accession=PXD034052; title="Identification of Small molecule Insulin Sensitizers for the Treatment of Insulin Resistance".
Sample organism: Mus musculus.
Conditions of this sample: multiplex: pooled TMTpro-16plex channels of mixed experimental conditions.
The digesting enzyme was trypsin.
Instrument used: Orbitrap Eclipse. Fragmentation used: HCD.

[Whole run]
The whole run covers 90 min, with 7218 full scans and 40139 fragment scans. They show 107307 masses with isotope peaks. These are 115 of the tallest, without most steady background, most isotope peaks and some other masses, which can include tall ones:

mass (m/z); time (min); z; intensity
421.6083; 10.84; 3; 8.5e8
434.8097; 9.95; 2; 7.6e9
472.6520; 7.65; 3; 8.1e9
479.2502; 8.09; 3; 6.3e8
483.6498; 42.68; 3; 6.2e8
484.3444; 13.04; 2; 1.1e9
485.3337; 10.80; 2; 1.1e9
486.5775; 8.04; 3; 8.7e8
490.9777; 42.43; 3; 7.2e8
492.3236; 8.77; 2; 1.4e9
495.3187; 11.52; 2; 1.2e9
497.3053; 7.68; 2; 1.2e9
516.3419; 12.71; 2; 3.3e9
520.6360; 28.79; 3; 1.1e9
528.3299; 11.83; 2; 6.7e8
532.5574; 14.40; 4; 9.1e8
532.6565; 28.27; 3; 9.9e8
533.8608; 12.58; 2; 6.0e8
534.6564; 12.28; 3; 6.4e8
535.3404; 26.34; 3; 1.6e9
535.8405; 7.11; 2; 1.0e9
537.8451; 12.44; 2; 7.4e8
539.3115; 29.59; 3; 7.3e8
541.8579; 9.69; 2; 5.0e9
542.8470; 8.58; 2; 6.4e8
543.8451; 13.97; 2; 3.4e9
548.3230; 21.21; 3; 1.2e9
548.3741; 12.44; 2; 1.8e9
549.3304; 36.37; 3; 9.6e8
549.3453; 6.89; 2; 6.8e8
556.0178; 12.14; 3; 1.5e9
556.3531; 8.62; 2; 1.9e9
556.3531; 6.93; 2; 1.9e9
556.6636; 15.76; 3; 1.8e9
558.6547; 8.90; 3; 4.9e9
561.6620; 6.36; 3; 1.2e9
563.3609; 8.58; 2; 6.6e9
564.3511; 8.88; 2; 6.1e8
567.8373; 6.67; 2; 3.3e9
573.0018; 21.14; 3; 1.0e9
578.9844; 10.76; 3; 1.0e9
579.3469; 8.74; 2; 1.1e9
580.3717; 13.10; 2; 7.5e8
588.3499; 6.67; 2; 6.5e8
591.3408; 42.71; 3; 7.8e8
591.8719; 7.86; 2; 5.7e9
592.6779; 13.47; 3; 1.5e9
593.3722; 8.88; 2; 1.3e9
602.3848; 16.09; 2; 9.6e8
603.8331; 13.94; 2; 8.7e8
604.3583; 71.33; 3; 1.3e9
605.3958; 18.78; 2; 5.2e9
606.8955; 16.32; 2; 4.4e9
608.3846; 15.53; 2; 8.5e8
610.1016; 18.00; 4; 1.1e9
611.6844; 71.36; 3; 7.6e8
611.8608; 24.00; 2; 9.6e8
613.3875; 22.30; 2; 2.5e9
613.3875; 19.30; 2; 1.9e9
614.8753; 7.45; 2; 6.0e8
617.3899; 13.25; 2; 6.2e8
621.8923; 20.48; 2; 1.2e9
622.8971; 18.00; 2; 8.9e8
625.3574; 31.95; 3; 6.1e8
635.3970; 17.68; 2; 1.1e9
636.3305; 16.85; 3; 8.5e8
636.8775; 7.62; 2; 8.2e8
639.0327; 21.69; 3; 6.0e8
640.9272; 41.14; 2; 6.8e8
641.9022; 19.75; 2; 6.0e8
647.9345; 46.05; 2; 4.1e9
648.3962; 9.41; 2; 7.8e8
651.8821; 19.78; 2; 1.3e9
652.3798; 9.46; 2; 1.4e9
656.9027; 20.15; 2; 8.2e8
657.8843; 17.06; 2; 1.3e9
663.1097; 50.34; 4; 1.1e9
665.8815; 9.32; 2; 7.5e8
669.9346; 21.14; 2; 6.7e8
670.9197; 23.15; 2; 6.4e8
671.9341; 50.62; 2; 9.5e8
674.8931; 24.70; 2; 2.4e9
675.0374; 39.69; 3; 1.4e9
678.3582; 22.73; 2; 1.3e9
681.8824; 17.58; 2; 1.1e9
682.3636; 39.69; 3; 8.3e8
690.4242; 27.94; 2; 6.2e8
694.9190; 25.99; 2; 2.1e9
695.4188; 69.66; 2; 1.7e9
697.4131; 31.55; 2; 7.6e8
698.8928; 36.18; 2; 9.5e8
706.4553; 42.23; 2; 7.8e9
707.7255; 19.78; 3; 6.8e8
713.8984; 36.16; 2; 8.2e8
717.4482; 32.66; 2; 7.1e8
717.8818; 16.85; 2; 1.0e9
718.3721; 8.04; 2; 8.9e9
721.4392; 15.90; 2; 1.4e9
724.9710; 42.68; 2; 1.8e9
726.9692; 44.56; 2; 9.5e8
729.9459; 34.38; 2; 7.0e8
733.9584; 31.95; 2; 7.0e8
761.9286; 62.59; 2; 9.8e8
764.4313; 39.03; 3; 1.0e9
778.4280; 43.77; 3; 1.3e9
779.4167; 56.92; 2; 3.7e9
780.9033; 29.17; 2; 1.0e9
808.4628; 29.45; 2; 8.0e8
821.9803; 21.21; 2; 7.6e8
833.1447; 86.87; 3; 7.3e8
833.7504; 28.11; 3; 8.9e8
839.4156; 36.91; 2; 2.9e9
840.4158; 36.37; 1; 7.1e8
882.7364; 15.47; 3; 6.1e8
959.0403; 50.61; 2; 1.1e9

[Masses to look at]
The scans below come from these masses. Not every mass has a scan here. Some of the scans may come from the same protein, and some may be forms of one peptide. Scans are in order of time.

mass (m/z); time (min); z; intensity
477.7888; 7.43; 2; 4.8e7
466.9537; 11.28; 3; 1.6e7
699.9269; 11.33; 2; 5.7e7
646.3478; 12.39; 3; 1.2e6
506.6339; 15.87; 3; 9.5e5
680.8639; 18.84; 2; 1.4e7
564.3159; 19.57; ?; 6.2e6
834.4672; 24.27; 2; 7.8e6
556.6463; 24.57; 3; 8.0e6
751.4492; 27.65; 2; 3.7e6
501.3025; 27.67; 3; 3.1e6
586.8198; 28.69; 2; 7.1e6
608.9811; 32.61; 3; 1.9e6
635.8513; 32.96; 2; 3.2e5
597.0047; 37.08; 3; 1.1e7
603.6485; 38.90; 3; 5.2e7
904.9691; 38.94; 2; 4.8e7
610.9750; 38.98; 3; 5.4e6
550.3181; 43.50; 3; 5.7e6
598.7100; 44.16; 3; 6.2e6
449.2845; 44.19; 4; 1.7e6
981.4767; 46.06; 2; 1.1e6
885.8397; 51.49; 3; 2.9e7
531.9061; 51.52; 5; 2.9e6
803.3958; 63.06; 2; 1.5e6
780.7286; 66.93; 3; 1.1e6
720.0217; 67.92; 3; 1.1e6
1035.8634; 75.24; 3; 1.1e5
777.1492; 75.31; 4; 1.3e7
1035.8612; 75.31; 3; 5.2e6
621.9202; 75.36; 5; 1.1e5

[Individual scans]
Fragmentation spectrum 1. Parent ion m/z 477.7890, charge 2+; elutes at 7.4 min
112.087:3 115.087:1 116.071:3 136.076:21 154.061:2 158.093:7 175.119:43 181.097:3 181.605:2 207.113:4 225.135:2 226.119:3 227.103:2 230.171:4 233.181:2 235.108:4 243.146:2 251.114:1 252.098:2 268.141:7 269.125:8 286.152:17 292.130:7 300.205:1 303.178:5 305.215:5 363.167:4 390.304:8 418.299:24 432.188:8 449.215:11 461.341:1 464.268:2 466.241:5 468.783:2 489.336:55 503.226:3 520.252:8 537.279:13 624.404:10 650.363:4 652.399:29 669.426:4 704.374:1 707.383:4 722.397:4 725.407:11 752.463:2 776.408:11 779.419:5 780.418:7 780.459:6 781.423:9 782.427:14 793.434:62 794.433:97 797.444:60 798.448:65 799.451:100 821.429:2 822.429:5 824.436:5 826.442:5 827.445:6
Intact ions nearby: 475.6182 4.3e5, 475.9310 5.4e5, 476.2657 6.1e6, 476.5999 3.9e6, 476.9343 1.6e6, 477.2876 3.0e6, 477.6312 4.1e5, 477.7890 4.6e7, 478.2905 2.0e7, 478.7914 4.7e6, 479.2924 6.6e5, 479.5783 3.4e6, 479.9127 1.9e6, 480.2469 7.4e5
Likeliest peptide: no confident match

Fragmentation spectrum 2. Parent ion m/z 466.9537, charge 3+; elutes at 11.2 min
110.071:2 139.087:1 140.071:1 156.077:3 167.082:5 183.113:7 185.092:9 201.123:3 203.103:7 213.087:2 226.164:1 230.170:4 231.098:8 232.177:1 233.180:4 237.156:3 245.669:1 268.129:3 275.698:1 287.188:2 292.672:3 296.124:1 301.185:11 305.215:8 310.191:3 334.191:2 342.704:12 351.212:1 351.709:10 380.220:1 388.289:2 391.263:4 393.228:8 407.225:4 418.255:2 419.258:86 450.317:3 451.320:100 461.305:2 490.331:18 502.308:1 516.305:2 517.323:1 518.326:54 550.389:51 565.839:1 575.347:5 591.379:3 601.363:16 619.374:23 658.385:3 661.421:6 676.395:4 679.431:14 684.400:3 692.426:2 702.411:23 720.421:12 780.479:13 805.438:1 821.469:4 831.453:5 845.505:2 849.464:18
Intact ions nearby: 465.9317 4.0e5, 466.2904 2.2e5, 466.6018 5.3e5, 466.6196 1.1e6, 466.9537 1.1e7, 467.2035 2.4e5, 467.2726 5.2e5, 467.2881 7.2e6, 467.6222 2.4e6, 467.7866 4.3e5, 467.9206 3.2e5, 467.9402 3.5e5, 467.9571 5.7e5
Likeliest peptide: [TMTpro]-NVTTEVK[TMTpro]
Match probability: 0.99
From: Elongation factor 1-alpha 1 (Eef1a1, P10126)
Assigned peaks:
451.320  y(1)+
419.258  b(1)+
518.326  b(2)+
550.389  y(2)+
702.411  b(4)-H2O+
619.374  b(3)+
849.464  b(5)+
490.331  a(2)+
601.363  b(3)-H2O+
679.431  y(3)+
780.479  y(4)+
720.421  b(4)+
185.092  TT-H2O internal
305.215  intact tag
231.098  TE internal
203.103  TT internal
183.113  VT-H2O internal
661.421  y(3)-H2O+
831.453  b(5)-H2O+
821.469  a(5)+
391.263  a(1)+
201.123  VT internal
591.379  a(3)+
213.087  TE-H2O internal
692.426  a(4)+
275.698  y(2)++
226.164  y(1)++

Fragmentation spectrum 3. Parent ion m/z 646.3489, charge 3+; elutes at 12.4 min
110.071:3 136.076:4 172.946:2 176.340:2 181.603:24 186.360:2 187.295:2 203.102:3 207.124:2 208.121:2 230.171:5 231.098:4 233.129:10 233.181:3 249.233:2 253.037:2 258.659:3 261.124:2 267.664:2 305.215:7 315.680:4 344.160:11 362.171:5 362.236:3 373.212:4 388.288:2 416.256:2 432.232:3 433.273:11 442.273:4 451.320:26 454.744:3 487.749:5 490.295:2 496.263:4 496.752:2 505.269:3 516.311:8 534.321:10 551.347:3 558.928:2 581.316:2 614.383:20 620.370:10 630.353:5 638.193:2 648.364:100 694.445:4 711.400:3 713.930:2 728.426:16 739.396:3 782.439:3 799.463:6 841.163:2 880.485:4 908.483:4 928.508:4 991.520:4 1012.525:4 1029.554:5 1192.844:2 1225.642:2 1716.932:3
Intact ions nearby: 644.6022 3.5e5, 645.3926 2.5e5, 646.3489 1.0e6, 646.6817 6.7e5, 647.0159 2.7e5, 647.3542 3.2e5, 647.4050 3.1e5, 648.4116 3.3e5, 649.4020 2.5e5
Likeliest peptide: [TMTpro]-GATNPYTEANYK[TMTpro]
Match probability: 0.99
From: Basic helix-loop-helix ARNT-like protein 1 (Bmal1, Q9WTL8)
Assigned peaks:
648.364  b(4)+
451.320  y(1)+
614.383  y(2)+
728.426  y(3)+
344.160  PYT-H2O internal
433.273  b(2)+
233.129  PY-CO internal
534.321  b(3)+
620.370  a(4)+
516.311  b(3)-H2O+
305.215  intact tag
799.463  y(4)+
630.353  b(4)-H2O+
362.171  PYT internal
1029.554  y(6)+
1012.525  y(6)-NH3+
991.520  b(7)-H2O+
880.485  a(6)+
928.508  y(5)+
136.076  Y immonium
231.098  TE internal
908.483  b(6)+
711.400  y(3)-NH3+
782.439  y(4)-NH3+
203.102  TE-CO internal
362.236  b(1)+
261.124  PY internal

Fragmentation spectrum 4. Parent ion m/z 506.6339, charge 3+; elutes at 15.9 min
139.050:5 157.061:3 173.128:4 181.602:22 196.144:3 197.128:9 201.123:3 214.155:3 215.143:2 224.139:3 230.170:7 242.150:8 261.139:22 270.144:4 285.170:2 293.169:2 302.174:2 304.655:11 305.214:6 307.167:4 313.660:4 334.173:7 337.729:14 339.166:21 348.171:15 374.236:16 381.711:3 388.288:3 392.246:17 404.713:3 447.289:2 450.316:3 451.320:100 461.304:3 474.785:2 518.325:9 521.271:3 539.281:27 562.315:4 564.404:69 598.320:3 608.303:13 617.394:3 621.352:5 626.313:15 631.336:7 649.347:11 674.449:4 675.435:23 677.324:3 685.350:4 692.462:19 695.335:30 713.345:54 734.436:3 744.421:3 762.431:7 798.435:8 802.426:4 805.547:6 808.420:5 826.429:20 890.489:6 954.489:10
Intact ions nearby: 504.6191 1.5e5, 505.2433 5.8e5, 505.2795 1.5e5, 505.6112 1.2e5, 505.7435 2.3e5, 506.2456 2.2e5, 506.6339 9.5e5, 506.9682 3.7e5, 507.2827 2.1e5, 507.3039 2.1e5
Likeliest peptide: [TMTpro]-SM[Oxidation]SSLQIK[TMTpro]
Match probability: 0.99
From: ATP-dependent RNA helicase DDX19A (Ddx19a, Q61655)
Assigned peaks:
451.320  y(1)+
564.404  y(2)+
713.345  b(4)+
695.335  b(4)-H2O+
539.281  b(2)+
675.435  y(3)-NH3+
826.429  b(5)+
692.462  y(3)+
392.246  b(1)+
626.313  b(3)+
608.303  b(3)-H2O+
649.347  b(4)-CH4SO+
954.489  b(6)+
242.150  LQ internal
798.435  a(5)+
762.431  b(5)-CH4SO+
890.489  b(6)-CH4SO+
305.214  intact tag
805.547  y(4)+
808.420  b(5)-H2O+
562.315  b(3)-CH4SO+
674.449  y(3)-H2O+
173.128  SL-CO internal
685.350  a(4)+
214.155  LQ-CO internal
598.320  a(3)+
201.123  SL internal
521.271  b(2)-H2O+

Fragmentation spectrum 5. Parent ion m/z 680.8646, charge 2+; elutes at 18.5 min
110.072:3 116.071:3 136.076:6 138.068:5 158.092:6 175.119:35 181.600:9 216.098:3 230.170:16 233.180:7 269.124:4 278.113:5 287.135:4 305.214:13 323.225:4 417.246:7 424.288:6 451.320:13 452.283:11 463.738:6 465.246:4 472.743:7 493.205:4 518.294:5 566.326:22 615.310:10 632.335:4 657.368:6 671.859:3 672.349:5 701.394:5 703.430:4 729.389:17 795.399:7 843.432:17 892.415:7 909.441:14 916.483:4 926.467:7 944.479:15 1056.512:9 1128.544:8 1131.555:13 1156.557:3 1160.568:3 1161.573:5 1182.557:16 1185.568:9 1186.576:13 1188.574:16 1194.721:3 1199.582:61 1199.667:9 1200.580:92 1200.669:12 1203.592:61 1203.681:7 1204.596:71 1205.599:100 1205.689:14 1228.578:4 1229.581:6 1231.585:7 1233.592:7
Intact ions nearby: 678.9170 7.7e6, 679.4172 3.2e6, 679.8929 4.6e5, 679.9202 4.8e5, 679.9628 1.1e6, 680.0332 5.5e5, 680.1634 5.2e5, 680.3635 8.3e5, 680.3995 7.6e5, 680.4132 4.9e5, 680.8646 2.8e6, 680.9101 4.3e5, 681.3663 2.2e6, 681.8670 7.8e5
Likeliest peptide: [TMTpro]-FNYNTLER
Match probability: 0.99
From: Coatomer subunit beta' (Copb2, O55029)
Assigned peaks:
175.119  y(1)+
566.326  b(2)+
843.432  b(4)+
729.389  b(3)+
944.479  b(5)+
909.441  y(7)+
305.214  intact tag
452.283  b(1)+
615.310  y(5)-NH3+
892.415  y(7)-NH3+
417.246  y(3)+
926.467  b(5)-H2O+
795.399  y(6)+
136.076  Y immonium
158.092  y(1)-NH3+
424.288  a(1)+
701.394  a(3)+
518.294  y(4)+
672.349  p-NH3++
287.135  y(2)-NH3+
632.335  y(5)+
916.483  a(5)+
493.205  NYNT internal
671.859  p-H2O++

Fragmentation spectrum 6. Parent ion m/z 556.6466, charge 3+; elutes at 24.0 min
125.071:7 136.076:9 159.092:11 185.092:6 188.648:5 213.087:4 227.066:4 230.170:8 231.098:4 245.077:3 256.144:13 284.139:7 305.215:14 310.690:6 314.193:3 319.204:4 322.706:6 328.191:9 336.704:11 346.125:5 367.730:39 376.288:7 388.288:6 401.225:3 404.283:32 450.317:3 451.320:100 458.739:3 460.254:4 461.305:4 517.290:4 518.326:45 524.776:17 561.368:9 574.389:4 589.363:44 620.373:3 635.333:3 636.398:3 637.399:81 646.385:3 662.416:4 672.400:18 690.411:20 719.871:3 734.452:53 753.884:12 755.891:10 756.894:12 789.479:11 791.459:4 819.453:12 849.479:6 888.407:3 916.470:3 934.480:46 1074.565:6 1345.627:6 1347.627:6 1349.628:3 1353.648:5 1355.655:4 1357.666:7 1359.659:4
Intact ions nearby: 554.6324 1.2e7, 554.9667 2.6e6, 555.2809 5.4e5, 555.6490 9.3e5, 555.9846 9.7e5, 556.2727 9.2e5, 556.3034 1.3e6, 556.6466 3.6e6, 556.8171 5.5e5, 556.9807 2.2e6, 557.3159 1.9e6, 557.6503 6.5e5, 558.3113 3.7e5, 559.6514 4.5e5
Likeliest peptide: [TMTpro]-VNATEDPWK[TMTpro]
Match probability: 0.99
From: S-formylglutathione hydrolase (Esd, Q9R0P3)
Assigned peaks:
451.320  y(1)+
637.399  y(2)+
734.452  y(3)+
934.480  b(6)+
518.326  b(2)+
589.363  b(3)+
367.730  y(3)++
404.283  b(1)+
690.411  b(4)+
672.400  b(4)-H2O+
305.215  intact tag
256.144  PW-CO internal
819.453  b(5)+
159.092  W immonium
561.368  a(3)+
376.288  a(1)+
284.139  PW internal
310.690  y(2)-NH3++
849.479  y(4)+
185.092  DP-CO internal
346.125  TED internal
213.087  DP internal
662.416  a(4)+
319.204  y(2)++
791.459  a(5)+
227.066  ED-H2O internal
231.098  TE internal
620.373  y(2)-NH3+
245.077  ED internal
916.470  b(6)-H2O+

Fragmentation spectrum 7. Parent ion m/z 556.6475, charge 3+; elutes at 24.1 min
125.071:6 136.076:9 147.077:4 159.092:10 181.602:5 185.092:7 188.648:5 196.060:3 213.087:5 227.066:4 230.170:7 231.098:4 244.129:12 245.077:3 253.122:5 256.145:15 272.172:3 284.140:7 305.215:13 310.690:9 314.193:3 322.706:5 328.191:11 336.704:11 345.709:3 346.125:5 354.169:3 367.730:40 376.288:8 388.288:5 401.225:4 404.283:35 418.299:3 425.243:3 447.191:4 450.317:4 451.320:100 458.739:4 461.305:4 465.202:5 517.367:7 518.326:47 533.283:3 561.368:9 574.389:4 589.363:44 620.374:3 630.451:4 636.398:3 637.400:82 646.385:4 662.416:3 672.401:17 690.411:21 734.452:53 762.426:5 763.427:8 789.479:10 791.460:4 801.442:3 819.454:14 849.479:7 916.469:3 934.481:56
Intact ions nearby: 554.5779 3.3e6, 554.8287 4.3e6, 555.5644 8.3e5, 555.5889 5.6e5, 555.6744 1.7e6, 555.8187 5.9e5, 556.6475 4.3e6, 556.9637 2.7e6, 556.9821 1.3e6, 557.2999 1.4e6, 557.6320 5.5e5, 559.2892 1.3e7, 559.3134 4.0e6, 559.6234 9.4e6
Same precursor as scan 6 and at about the same time. Recurring here: scan 6's b(4)+, b(5)+, b(6)+, y(1)+, y(2)+, y(3)+, y(3)++ and y(4)+.
Likeliest peptide: [TMTpro]-VNATEDPWK[TMTpro]
Match probability: 0.99
From: S-formylglutathione hydrolase (Esd, Q9R0P3)
Assigned peaks:
451.320  y(1)+
637.400  y(2)+
934.481  b(6)+
734.452  y(3)+
518.326  b(2)+
589.363  b(3)+
367.730  y(3)++
404.283  b(1)+
690.411  b(4)+
672.401  b(4)-H2O+
256.145  PW-CO internal
819.454  b(5)+
305.215  intact tag
159.092  W immonium
310.690  y(2)-NH3++
561.368  a(3)+
376.288  a(1)+
284.140  PW internal
849.479  y(4)+
185.092  DP-CO internal
346.125  TED internal
213.087  DP internal
227.066  ED-H2O internal
791.460  a(5)+
231.098  TE internal
801.442  b(5)-H2O+
245.077  ED internal
425.243  y(4)++
662.416  a(4)+
620.374  y(2)-NH3+
916.469  b(6)-H2O+

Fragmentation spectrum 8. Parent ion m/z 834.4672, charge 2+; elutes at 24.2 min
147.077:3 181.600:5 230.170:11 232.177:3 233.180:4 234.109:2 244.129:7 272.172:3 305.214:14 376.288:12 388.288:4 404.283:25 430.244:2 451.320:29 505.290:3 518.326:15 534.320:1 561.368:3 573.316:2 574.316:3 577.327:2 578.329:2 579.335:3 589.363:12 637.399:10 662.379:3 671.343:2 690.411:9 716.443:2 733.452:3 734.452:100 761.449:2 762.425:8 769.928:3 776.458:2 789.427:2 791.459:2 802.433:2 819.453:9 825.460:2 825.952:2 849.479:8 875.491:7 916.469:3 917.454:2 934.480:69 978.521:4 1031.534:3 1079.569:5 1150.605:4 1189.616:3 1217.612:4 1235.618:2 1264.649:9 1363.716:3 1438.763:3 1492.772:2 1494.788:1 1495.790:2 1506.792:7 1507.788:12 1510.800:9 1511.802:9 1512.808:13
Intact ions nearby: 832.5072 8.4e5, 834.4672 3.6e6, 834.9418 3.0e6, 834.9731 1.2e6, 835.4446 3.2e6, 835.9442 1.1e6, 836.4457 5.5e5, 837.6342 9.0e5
Same neutral mass as scan 7, at another charge and at about the same time. Recurring here: scan 7's b(3)+, b(4)+, b(5)+, b(6)+, y(1)+, y(2)+, y(3)+ and y(4)+.
Likeliest peptide: [TMTpro]-VNATEDPWK[TMTpro]
Match probability: 0.99
From: S-formylglutathione hydrolase (Esd, Q9R0P3)
Assigned peaks:
734.452  y(3)+
934.480  b(6)+
451.320  y(1)+
404.283  b(1)+
518.326  b(2)+
305.214  intact tag
589.363  b(3)+
376.288  a(1)+
637.399  y(2)+
819.453  b(5)+
690.411  b(4)+
1264.649  y(8)+
849.479  y(4)+
1079.569  y(6)+
1217.612  b(8)+
978.521  y(5)+
1150.605  y(7)+
561.368  a(3)+
916.469  b(6)-H2O+
1189.616  a(8)+
1031.534  b(7)+
917.454  b(6)-NH3+
825.952  p-NH3++
825.460  p-H2O++
791.459  a(5)+
802.433  b(5)-NH3+
716.443  y(3)-H2O+

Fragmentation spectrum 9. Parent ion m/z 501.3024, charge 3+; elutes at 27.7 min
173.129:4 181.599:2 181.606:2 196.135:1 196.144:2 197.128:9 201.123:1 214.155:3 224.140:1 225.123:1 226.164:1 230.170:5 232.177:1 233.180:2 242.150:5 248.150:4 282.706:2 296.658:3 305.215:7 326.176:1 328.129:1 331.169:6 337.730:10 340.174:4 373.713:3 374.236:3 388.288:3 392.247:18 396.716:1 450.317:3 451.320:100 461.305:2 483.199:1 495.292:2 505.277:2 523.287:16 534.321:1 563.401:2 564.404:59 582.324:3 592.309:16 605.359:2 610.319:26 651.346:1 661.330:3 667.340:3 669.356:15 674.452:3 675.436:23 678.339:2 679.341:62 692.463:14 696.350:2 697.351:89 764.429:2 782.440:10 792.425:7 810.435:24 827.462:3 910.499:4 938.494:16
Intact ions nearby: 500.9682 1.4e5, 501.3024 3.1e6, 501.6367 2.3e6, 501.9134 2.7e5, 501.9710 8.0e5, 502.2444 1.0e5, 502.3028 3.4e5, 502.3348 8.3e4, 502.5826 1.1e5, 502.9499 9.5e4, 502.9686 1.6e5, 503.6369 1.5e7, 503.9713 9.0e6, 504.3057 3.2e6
Against scan 4, this peptide measures about 15.99 Da lighter. The peaks in common include that scan's b(1)+, y(1)+, y(2)+ and y(3)+. Shifted by that mass: that scan's b(2)+ to 523.287, b(3)+ to 610.319, b(4)+ to 697.351, b(5)+ to 810.435, b(6)+ to 938.494.
Likeliest peptide: [TMTpro]-SMSSLQIK[TMTpro]
Match probability: 0.99
From: ATP-dependent RNA helicase DDX19A (Ddx19a, Q61655)
Assigned peaks:
451.320  y(1)+
697.351  b(4)+
679.341  b(4)-H2O+
564.404  y(2)+
610.319  b(3)+
810.435  b(5)+
675.436  y(3)-NH3+
392.247  b(1)+
938.494  b(6)+
592.309  b(3)-H2O+
523.287  b(2)+
669.356  a(4)+
692.463  y(3)+
782.440  a(5)+
305.215  intact tag
792.425  b(5)-H2O+
242.150  LQ internal
173.129  SL-CO internal
910.499  a(6)+
214.155  LQ-CO internal
674.452  y(3)-H2O+
582.324  a(3)+
505.277  b(2)-H2O+
282.706  y(2)++
201.123  SL internal
226.164  y(1)++

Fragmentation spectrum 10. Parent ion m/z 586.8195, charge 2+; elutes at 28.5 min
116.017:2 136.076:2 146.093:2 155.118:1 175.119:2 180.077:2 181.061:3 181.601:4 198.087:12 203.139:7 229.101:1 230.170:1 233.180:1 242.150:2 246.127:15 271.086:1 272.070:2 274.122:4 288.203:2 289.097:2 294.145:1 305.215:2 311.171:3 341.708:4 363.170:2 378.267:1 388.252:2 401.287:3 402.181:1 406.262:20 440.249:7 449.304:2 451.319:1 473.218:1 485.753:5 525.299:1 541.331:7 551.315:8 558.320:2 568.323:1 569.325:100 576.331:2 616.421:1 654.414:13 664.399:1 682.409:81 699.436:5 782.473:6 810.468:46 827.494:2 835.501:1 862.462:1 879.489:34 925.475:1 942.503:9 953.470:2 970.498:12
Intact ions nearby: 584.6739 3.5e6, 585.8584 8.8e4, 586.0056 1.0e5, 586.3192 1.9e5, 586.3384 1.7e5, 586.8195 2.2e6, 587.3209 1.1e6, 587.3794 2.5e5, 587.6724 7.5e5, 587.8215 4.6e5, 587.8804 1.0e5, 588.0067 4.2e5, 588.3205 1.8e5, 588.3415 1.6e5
Likeliest peptide: [TMTpro]-TYIQC[Carbamidomethyl]IA
Match probability: 0.95
From: Cullin-associated NEDD8-dissociated protein 1 (Cand1, Q6ZQ38)
Assigned peaks:
569.325  b(2)+
682.409  b(3)+
810.468  b(4)+
406.262  b(1)+
246.127  C[Carbamidomethyl]I-CO internal
654.414  a(3)+
970.498  b(5)+
942.503  a(5)+
551.315  b(2)-H2O+
541.331  a(2)+
203.139  y(2)+
782.473  a(4)+
274.122  C[Carbamidomethyl]I internal
289.097  QC[Carbamidomethyl] internal
136.076  Y immonium
242.150  IQ internal
305.215  intact tag
363.170  y(3)+
953.470  b(5)-NH3+
473.218  y(4)-H2O+
378.267  a(1)+
402.181  IQC[Carbamidomethyl] internal
664.399  b(3)-H2O+

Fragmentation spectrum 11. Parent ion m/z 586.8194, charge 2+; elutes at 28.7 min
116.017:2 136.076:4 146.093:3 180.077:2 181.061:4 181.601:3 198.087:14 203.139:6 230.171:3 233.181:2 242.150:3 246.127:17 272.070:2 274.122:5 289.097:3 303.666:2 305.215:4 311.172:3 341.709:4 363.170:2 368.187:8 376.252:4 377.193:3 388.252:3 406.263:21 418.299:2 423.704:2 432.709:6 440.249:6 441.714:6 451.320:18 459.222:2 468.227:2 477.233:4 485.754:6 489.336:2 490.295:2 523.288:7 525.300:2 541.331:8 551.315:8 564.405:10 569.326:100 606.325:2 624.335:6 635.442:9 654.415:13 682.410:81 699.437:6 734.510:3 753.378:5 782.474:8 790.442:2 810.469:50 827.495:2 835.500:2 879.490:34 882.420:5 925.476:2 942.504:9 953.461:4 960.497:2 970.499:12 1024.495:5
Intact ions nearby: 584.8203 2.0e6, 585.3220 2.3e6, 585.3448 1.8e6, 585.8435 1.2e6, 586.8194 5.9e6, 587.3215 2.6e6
Same precursor as scan 10 and at about the same time. Shared peaks include scan 10's b(1)+, b(2)+, b(3)+, b(4)+, b(5)+, y(2)+ and y(3)+.
Likeliest peptide: [TMTpro]-TYIQC[Carbamidomethyl]IA
Match probability: 0.95
From: Cullin-associated NEDD8-dissociated protein 1 (Cand1, Q6ZQ38)
Assigned peaks:
569.326  b(2)+
682.410  b(3)+
810.469  b(4)+
406.263  b(1)+
246.127  C[Carbamidomethyl]I-CO internal
654.415  a(3)+
970.499  b(5)+
942.504  a(5)+
551.315  b(2)-H2O+
541.331  a(2)+
782.474  a(4)+
203.139  y(2)+
274.122  C[Carbamidomethyl]I internal
305.215  intact tag
136.076  Y immonium
242.150  IQ internal
289.097  QC[Carbamidomethyl] internal
363.170  y(3)+

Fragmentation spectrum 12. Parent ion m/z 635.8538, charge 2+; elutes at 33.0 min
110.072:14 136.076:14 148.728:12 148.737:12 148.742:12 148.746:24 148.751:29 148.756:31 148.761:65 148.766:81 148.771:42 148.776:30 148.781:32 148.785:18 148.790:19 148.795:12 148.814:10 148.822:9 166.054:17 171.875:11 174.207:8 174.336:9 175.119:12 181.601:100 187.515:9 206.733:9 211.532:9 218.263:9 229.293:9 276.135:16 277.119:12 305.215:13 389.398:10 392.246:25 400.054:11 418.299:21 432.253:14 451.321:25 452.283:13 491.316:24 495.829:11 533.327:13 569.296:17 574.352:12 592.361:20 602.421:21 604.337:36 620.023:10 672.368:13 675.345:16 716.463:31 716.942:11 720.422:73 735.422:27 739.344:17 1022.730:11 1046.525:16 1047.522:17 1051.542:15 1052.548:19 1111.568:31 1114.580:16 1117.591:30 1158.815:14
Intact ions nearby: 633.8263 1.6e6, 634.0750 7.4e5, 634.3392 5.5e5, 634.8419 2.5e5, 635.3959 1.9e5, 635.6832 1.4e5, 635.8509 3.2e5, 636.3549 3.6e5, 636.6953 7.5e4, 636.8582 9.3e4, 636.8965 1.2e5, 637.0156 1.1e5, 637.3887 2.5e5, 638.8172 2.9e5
Likeliest peptide: no confident match

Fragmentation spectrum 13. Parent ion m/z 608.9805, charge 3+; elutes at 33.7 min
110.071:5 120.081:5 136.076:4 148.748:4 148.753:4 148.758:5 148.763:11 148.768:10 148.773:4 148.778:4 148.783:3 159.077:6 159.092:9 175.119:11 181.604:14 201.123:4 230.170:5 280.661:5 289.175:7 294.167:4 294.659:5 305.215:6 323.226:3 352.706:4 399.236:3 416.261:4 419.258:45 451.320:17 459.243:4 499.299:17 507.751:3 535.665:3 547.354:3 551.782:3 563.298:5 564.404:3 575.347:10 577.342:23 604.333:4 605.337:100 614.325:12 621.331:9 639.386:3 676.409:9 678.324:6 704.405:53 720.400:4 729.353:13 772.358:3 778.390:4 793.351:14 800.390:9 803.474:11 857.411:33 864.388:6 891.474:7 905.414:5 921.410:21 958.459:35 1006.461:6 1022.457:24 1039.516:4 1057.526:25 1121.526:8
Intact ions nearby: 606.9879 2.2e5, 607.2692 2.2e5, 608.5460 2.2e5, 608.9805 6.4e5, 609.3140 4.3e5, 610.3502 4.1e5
Likeliest peptide: [TMTpro]-NWVVTGADDM[Oxidation]QIR
Match probability: 0.99
From: Coatomer subunit beta' (Copb2, O55029)
Assigned peaks:
605.337  b(2)+
704.405  b(3)+
419.258  b(1)+
958.459  y(9)-CH4SO+
857.411  y(8)-CH4SO+
1057.526  y(10)-CH4SO+
1022.457  y(9)+
577.342  a(2)+
921.410  y(8)+
499.299  y(4)-CH4SO+
793.351  y(6)+
729.353  y(6)-CH4SO+
614.325  y(5)-CH4SO+
175.119  y(1)+
803.474  b(4)+
676.409  a(3)+
159.092  W immonium
800.390  y(7)-CH4SO+
1121.526  y(10)+
305.215  intact tag
159.077  TG internal
864.388  y(7)+
678.324  y(5)+
563.298  y(4)+
416.261  y(3)+
201.123  VT internal
399.236  y(3)-NH3+

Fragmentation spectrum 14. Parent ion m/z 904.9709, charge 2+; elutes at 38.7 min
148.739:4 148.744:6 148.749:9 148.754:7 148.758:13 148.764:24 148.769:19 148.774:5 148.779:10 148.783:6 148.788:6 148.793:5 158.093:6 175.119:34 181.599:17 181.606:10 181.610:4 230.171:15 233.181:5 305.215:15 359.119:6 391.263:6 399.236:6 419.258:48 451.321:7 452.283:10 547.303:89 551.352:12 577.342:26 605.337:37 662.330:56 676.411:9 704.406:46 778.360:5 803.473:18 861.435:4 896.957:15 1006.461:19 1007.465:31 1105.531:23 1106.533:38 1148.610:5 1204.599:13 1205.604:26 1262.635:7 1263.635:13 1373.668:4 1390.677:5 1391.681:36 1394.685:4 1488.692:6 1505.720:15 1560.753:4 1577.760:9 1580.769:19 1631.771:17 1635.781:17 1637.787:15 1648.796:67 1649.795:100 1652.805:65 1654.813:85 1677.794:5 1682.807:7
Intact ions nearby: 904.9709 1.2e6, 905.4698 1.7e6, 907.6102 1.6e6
Compared with scan 13, this peptide measures about 15.99 Da lighter. Shared peaks include scan 13's b(1)+, b(2)+, b(3)+, b(4)+ and y(1)+. Shifted by that mass: scan 13's y(4)+ to 547.303, y(5)+ to 662.330, y(9)+ to 1006.461, y(10)+ to 1105.531.
Likeliest peptide: [TMTpro]-NWVVTGADDMQIR
Match probability: 0.99
From: Coatomer subunit beta' (Copb2, O55029)
Assigned peaks:
547.303  y(4)+
662.330  y(5)+
419.258  b(1)+
704.406  b(3)+
605.337  b(2)+
175.119  y(1)+
577.342  a(2)+
1105.531  y(10)+
1006.461  y(9)+
803.473  b(4)+
305.215  intact tag
1204.599  y(11)+
676.411  a(3)+
1262.635  b(9)+
359.119  GADD internal
391.263  a(1)+
399.236  y(3)-NH3+
158.093  y(1)-NH3+
1390.677  y(12)+

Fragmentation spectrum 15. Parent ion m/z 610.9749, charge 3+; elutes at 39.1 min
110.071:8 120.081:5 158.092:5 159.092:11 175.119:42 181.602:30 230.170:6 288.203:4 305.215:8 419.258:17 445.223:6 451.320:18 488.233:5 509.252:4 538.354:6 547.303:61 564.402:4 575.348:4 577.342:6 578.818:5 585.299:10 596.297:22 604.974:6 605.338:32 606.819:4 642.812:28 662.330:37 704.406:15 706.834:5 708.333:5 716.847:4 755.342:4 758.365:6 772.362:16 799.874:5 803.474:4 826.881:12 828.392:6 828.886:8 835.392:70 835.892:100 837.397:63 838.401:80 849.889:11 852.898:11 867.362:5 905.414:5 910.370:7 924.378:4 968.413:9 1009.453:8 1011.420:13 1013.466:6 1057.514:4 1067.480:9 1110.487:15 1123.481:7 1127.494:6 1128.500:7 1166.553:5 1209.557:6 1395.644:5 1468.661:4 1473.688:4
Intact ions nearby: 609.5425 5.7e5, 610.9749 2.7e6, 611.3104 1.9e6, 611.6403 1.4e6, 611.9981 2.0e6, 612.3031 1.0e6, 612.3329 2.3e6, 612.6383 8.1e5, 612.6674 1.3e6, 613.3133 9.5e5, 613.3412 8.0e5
Relative to scan 14, the neutral mass is about 21.98 Da heavier. The peaks in common include scan 14's b(1)+, b(2)+, b(3)+, b(4)+, y(1)+, y(4)+ and y(5)+.
Likeliest peptide: [TMTpro]-NWVVTGADDMQIR + a sodium ion in place of a proton (+21.982 Da) (site open)
Match probability: 0.90
From: Coatomer subunit beta' (Copb2, O55029)
Assigned peaks:
547.303  y(4)+
175.119  y(1)+
662.330  y(5)+
605.338  b(2)+
419.258  b(1)+
704.406  b(3)+
1110.487  y(10)-NH3+
1011.420  y(9)-NH3+
159.092  W immonium
305.215  intact tag
910.370  y(8)-NH3+
1209.557  y(11)-NH3+
604.974  p-H2O+++
577.342  a(2)+
706.834  y(12)++
1395.644  y(12)-NH3+
158.092  y(1)-NH3+
803.474  b(4)+
288.203  y(2)+

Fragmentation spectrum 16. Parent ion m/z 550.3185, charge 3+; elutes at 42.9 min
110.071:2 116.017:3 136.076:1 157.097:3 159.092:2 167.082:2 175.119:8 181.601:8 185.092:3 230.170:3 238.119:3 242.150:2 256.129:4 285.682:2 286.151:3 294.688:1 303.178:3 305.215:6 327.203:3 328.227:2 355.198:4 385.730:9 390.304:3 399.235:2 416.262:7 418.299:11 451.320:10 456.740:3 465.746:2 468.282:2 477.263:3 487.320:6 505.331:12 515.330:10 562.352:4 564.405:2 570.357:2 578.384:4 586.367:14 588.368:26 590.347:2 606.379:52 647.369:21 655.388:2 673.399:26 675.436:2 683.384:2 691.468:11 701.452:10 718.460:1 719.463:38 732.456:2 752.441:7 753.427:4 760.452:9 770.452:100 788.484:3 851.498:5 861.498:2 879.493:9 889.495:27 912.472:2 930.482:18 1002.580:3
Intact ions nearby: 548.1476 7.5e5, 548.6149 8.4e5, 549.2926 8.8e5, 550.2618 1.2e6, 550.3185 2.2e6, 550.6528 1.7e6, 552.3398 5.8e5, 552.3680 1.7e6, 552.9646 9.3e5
Likeliest peptide: [TMTpro]-LSTLC[Carbamidomethyl]PSAVLQR
Match probability: 0.99
From: Cullin-associated NEDD8-dissociated protein 1 (Cand1, Q6ZQ38)
Assigned peaks:
770.452  y(7)+
606.379  b(3)+
719.463  b(4)+
588.368  b(3)-H2O+
673.399  y(6)+
930.482  y(8)+
586.367  y(5)+
505.331  b(2)+
418.299  b(1)+
691.468  a(4)+
515.330  y(4)+
701.452  b(4)-H2O+
879.493  b(5)+
385.730  y(7)++
175.119  y(1)+
752.441  y(7)-H2O+
416.262  y(3)+
305.215  intact tag
487.320  b(2)-H2O+
851.498  a(5)+
578.384  a(3)+
355.198  PSAV internal
256.129  PSA internal
753.427  y(7)-NH3+
157.097  PS-CO internal
185.092  PS internal
456.740  y(8)-H2O++
286.151  y(2)-NH3+
390.304  a(1)+
303.178  y(2)+
238.119  PSA-H2O internal
167.082  PS-H2O internal
399.235  y(3)-NH3+
465.746  y(8)++
468.282  PSAVL internal
655.388  y(6)-H2O+
242.150  LQ internal
912.472  y(8)-H2O+

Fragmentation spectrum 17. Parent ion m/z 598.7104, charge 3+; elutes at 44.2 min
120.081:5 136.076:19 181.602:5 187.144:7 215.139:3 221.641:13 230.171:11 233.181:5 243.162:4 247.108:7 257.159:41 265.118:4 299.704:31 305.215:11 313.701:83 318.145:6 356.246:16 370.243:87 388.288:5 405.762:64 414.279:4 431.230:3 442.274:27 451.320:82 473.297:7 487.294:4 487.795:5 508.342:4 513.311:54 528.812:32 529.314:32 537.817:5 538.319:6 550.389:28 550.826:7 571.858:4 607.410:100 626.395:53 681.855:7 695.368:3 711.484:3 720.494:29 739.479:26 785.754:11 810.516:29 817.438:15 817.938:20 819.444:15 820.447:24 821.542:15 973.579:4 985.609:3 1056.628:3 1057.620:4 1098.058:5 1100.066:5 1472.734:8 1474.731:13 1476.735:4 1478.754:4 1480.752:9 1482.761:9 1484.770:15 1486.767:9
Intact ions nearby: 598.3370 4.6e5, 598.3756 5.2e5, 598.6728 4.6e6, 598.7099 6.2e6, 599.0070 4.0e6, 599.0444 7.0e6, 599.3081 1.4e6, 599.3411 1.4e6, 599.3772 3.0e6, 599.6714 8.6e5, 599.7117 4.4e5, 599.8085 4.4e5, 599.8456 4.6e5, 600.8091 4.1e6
Likeliest peptide: [TMTpro]-HALLAYTLGVK[TMTpro]
Match probability: 0.99
From: Elongation factor 1-alpha 1 (Eef1a1, P10126) (or a close relative)
Assigned peaks:
607.410  y(3)+
370.243  b(4)++
313.701  b(3)++
451.320  y(1)+
405.762  b(5)++
513.311  b(2)+
626.395  b(3)+
257.159  b(2)++
529.314  b(7)-H2O++ isotope
528.812  b(7)-H2O++
720.494  y(4)+
810.516  b(5)+
550.389  y(2)+
442.274  b(1)+
739.479  b(4)+
136.076  Y immonium
821.542  y(5)+
221.641  b(1)++
305.215  intact tag
247.108  YT-H2O internal
187.144  TL-CO internal
538.319  b(7)++ isotope
537.817  b(7)++
973.579  b(6)+
265.118  YT internal
414.279  a(1)+
487.294  b(6)++
711.484  a(4)+
215.139  TL internal

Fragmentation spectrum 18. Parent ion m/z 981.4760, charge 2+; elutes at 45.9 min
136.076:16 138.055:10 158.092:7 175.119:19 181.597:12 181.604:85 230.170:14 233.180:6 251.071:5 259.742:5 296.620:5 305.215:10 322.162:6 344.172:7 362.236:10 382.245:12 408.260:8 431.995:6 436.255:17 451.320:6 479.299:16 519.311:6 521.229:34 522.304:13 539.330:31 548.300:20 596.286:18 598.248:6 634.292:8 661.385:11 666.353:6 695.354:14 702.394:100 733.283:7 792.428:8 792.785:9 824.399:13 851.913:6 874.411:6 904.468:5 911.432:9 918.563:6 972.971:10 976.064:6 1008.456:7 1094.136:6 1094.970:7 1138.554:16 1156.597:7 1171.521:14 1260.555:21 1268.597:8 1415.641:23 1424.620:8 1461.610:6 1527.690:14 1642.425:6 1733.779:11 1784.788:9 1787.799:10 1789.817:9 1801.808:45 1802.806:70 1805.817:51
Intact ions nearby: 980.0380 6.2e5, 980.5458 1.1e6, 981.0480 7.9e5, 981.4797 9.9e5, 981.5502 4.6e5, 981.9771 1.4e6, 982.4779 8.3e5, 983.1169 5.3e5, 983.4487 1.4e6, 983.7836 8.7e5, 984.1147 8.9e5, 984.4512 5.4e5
Likeliest peptide: [TMTpro]-MC[Carbamidomethyl]VESFSDYPPLGR
Match probability: 0.99
From: Elongation factor 1-alpha 1 (Eef1a1, P10126)
Assigned peaks:
702.394  y(6)+
539.330  y(5)+
1260.555  b(8)+
175.119  y(1)+
596.286  b(2)+
436.255  b(1)+
136.076  Y immonium
1138.554  y(10)+
695.354  b(3)+
824.399  b(4)+
522.304  y(5)-NH3+
305.215  intact tag
972.971  p-NH3++
911.432  b(5)+
408.260  a(1)+
158.092  y(1)-NH3+

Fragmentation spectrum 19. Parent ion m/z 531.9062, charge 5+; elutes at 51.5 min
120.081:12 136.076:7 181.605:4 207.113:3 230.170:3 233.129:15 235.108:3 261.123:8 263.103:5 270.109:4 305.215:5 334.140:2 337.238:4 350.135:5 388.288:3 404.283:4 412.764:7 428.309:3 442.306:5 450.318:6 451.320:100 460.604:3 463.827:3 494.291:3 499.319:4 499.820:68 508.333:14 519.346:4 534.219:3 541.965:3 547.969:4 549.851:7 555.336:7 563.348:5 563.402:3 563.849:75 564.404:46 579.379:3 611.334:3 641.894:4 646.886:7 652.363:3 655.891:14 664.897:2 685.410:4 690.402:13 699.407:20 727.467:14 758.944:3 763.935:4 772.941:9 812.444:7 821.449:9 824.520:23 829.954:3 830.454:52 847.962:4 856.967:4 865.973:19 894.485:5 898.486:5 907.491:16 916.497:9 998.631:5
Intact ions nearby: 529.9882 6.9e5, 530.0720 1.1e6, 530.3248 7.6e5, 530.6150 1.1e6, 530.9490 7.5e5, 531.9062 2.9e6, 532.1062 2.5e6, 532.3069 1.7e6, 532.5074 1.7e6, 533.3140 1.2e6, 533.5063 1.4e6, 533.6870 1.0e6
Likeliest peptide: [TMTpro]-VIRPLDQPSSFDATPYIK[TMTpro]
Match probability: 0.99
From: Cullin-associated NEDD8-dissociated protein 1 (Cand1, Q6ZQ38)
Assigned peaks:
451.320  y(1)+
563.849  b(7)++
499.820  b(6)++
830.454  b(12)++
564.404  y(2)+
824.520  y(4)+
699.407  b(10)++
865.973  b(13)++
907.491  b(14)-H2O++
233.129  PY-CO internal
655.891  b(9)++
727.467  y(3)+
690.402  b(10)-H2O++
120.081  F immonium
821.449  b(12)-H2O++
916.497  b(14)++
772.941  b(11)++
261.123  PY internal
412.764  y(4)++
646.886  b(9)-H2O++
555.336  b(7)-NH3++
136.076  Y immonium
350.135  SFD internal
263.103  FD internal
998.631  b(6)+
305.215  intact tag
442.306  b(5)++
763.935  b(11)-H2O++
337.238  b(3)++
856.967  b(13)-H2O++
404.283  b(1)+
207.113  SF-CO internal
534.219  PSSFD internal
235.108  SF internal
334.140  FDA internal

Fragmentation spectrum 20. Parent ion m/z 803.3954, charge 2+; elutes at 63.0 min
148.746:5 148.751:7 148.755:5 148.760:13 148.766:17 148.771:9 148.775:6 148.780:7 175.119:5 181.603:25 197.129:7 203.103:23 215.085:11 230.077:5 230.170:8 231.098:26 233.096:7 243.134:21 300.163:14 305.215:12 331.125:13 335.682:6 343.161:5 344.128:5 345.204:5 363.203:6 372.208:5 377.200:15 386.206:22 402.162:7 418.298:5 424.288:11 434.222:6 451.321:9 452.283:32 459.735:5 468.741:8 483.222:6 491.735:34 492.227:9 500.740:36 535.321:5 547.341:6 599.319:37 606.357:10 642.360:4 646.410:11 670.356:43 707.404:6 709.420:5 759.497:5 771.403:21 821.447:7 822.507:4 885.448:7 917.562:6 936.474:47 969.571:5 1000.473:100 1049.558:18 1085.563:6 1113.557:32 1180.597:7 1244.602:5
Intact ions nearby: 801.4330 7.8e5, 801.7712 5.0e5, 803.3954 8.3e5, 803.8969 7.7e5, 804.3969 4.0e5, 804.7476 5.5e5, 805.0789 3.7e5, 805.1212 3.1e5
Likeliest peptide: [TMTpro]-FM[Oxidation]ATNDLMTEL
Match probability: 0.99
From: Cullin-associated NEDD8-dissociated protein 1 (Cand1, Q6ZQ38)
Assigned peaks:
1000.473  b(6)+
936.474  b(6)-CH4SO+
670.356  b(3)+
599.319  b(2)+
452.283  b(1)+
1113.557  b(7)+
771.403  b(4)+
243.134  y(2)-H2O+
1049.558  b(7)-CH4SO+
331.125  TND internal
305.215  intact tag
424.288  a(1)+
606.357  b(3)-CH4SO+
1180.597  b(8)-CH4SO+
821.447  b(5)-CH4SO+
885.448  b(5)+
402.162  ATND internal
1085.563  a(7)+
707.404  b(4)-CH4SO+
1244.602  b(8)+
535.321  b(2)-CH4SO+
343.161  NDL internal
642.360  a(3)+

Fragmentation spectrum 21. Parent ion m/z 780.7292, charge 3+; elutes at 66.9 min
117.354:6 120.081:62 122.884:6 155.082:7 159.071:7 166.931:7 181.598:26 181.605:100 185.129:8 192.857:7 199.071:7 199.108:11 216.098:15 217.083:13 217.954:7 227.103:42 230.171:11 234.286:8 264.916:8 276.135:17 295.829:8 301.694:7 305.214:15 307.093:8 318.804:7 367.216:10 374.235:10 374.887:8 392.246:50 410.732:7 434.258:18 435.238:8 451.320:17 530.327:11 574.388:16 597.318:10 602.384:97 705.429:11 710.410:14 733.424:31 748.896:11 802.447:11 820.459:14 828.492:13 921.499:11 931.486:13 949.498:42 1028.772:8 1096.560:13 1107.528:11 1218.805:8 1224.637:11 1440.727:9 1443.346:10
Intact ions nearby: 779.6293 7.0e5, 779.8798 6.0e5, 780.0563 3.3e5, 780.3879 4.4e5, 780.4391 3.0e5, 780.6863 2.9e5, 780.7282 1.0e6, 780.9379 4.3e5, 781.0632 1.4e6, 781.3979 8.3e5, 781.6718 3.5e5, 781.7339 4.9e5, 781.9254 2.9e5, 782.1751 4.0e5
Likeliest peptide: [TMTpro]-SPLMSEFQSQISSNPELAA
Match probability: 0.90
From: Cullin-associated NEDD8-dissociated protein 1 (Cand1, Q6ZQ38)
Assigned peaks:
602.384  b(3)+
120.081  F immonium
392.246  b(1)+
949.498  b(6)+
733.424  b(4)+
574.388  a(3)+
305.214  intact tag
820.459  b(5)+
1096.560  b(7)+
931.486  b(6)-H2O+
705.429  a(4)+
1224.637  b(8)+
802.447  b(5)-H2O+
921.499  a(6)+

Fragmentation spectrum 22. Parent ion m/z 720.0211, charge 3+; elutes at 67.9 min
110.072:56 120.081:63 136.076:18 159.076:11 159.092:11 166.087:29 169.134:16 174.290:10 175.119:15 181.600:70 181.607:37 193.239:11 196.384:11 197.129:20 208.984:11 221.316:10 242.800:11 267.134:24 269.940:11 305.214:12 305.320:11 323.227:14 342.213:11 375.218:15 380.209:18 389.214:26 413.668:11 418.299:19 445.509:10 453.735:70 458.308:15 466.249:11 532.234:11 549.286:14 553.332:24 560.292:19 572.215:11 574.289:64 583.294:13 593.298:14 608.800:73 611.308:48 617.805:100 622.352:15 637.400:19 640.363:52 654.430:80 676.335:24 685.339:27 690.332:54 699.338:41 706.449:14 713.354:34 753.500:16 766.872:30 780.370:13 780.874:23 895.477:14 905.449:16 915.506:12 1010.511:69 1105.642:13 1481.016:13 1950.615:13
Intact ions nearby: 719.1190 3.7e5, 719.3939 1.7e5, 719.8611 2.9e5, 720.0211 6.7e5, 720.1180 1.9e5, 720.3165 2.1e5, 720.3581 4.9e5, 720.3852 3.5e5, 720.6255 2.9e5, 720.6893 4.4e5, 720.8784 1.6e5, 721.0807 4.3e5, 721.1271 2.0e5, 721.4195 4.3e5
Likeliest peptide: [TMTpro]-LQEGYDHSYYFIATF
Match probability: 0.99
From: S-formylglutathione hydrolase (Esd, Q9R0P3)
Assigned peaks:
617.805  b(8)++
608.800  b(8)-H2O++
1010.511  b(6)+
574.289  b(7)++
120.081  F immonium
110.072  H immonium
690.332  b(9)-H2O++
699.338  b(9)++
166.087  y(1)+
267.134  y(2)+
780.874  b(10)++
418.299  b(1)+
136.076  Y immonium
895.477  b(5)+
305.214  intact tag

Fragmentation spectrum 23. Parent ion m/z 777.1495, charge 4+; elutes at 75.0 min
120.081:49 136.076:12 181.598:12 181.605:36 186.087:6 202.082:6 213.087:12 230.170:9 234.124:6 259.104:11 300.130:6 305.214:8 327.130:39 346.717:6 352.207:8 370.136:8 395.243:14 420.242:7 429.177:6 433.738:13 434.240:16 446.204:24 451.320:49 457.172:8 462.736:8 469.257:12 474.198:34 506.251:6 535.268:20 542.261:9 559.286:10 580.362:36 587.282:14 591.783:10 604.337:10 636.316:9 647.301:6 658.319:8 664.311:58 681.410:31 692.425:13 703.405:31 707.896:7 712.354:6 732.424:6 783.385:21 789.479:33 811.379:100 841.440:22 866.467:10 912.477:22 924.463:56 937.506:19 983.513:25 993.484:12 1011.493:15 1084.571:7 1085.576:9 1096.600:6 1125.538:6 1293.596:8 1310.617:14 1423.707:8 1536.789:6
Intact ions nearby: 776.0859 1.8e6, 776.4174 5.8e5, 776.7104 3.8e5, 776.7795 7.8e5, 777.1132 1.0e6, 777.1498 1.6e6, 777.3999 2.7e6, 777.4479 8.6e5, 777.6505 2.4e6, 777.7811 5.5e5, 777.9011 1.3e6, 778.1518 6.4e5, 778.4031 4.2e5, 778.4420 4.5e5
Likeliest peptide: [TMTpro]-DDEFLSNGQLLPDNFIAAC[Carbamidomethyl]TEK[TMTpro]
Match probability: 0.99
From: S-formylglutathione hydrolase (Esd, Q9R0P3)
Assigned peaks:
811.379  b(4)+
664.311  b(3)+
924.463  b(5)+
120.081  F immonium
451.320  y(1)+
327.130  PDN internal
580.362  y(2)+
474.198  PDNF internal
681.410  y(3)+
983.513  y(6)+
912.477  y(5)+
841.440  y(4)+
783.385  a(4)+
535.268  b(2)+
1011.493  b(6)+
1310.617  b(9)+
587.282  PDNFI internal
213.087  PD internal
993.484  b(6)-H2O+
259.104  SNG internal
636.316  a(3)+
658.319  PDNFIA internal
1423.707  b(10)+
1293.596  b(9)-NH3+
305.214  intact tag
420.242  b(1)+
300.130  NGQ internal
1536.789  b(11)+
186.087  GQ internal
1125.538  b(7)+
1096.600  y(7)+
202.082  SN internal

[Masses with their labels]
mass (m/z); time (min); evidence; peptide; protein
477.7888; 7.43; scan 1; unlabelled; -
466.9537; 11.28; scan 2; [TMTpro]-NVTTEVK[TMTpro]; Eef1a1
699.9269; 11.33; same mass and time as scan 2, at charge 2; [TMTpro]-NVTTEVK[TMTpro]; Eef1a1
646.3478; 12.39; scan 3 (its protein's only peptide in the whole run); [TMTpro]-GATNPYTEANYK[TMTpro]; Bmal1 (rests on one peptide)
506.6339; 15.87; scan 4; [TMTpro]-SM[Oxidation]SSLQIK[TMTpro]; Ddx19a
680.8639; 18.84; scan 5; [TMTpro]-FNYNTLER; Copb2
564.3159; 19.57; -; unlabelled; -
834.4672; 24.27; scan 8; [TMTpro]-VNATEDPWK[TMTpro]; Esd
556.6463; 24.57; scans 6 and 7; [TMTpro]-VNATEDPWK[TMTpro]; Esd
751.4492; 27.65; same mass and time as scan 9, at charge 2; [TMTpro]-SMSSLQIK[TMTpro]; Ddx19a
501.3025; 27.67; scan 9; [TMTpro]-SMSSLQIK[TMTpro]; Ddx19a
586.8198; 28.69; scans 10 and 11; [TMTpro]-TYIQC[Carbamidomethyl]IA; Cand1
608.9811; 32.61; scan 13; [TMTpro]-NWVVTGADDM[Oxidation]QIR; Copb2
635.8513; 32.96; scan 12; unlabelled; -
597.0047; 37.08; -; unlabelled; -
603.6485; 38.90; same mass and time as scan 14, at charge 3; [TMTpro]-NWVVTGADDMQIR; Copb2
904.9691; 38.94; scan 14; [TMTpro]-NWVVTGADDMQIR; Copb2
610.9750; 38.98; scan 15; [TMTpro]-NWVVTGADDMQIR plus a sodium ion in place of a proton (+21.982 Da), site not determined; Copb2
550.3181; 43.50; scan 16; [TMTpro]-LSTLC[Carbamidomethyl]PSAVLQR; Cand1
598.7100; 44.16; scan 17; [TMTpro]-HALLAYTLGVK[TMTpro]; Eef1a1 (or a close relative)
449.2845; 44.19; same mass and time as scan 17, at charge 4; [TMTpro]-HALLAYTLGVK[TMTpro]; Eef1a1 (or a close relative)
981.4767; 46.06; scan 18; [TMTpro]-MC[Carbamidomethyl]VESFSDYPPLGR; Eef1a1
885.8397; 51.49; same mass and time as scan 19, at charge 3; [TMTpro]-VIRPLDQPSSFDATPYIK[TMTpro]; Cand1
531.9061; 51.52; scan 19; [TMTpro]-VIRPLDQPSSFDATPYIK[TMTpro]; Cand1
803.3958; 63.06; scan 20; [TMTpro]-FM[Oxidation]ATNDLMTEL; Cand1
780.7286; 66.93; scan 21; [TMTpro]-SPLMSEFQSQISSNPELAA; Cand1
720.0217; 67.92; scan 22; [TMTpro]-LQEGYDHSYYFIATF; Esd
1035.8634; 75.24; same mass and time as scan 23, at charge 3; [TMTpro]-DDEFLSNGQLLPDNFIAAC[Carbamidomethyl]TEK[TMTpro]; Esd
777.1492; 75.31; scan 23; [TMTpro]-DDEFLSNGQLLPDNFIAAC[Carbamidomethyl]TEK[TMTpro]; Esd
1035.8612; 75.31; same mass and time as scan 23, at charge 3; [TMTpro]-DDEFLSNGQLLPDNFIAAC[Carbamidomethyl]TEK[TMTpro]; Esd
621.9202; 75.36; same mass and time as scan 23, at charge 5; [TMTpro]-DDEFLSNGQLLPDNFIAAC[Carbamidomethyl]TEK[TMTpro]; Esd

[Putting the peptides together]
- Scans 2, 17 and 18: 3 peptides of Elongation factor 1-alpha 1 (Eef1a1, P10126). These scans cover residues 136-146, 284-290 and 410-423 of its 462 residues. 1 of the peptides could also come from a close relative.
- Scans 5, 13, 14 and 15: 2 peptides of Coatomer subunit beta' (Copb2, O55029). These scans cover residues 70-82 and 84-91 of its 905 residues.
- Scans 6, 7, 8, 22 and 23: 3 peptides of S-formylglutathione hydrolase (Esd, Q9R0P3). These scans cover residues 107-115, 225-246 and 254-268 of its 282 residues.
- Scans 10, 11, 16, 19, 20 and 21: 5 peptides of Cullin-associated NEDD8-dissociated protein 1 (Cand1, Q6ZQ38). These scans cover residues 24-34, 233-239, 549-566, 1130-1141 and 1192-1210 of its 1230 residues.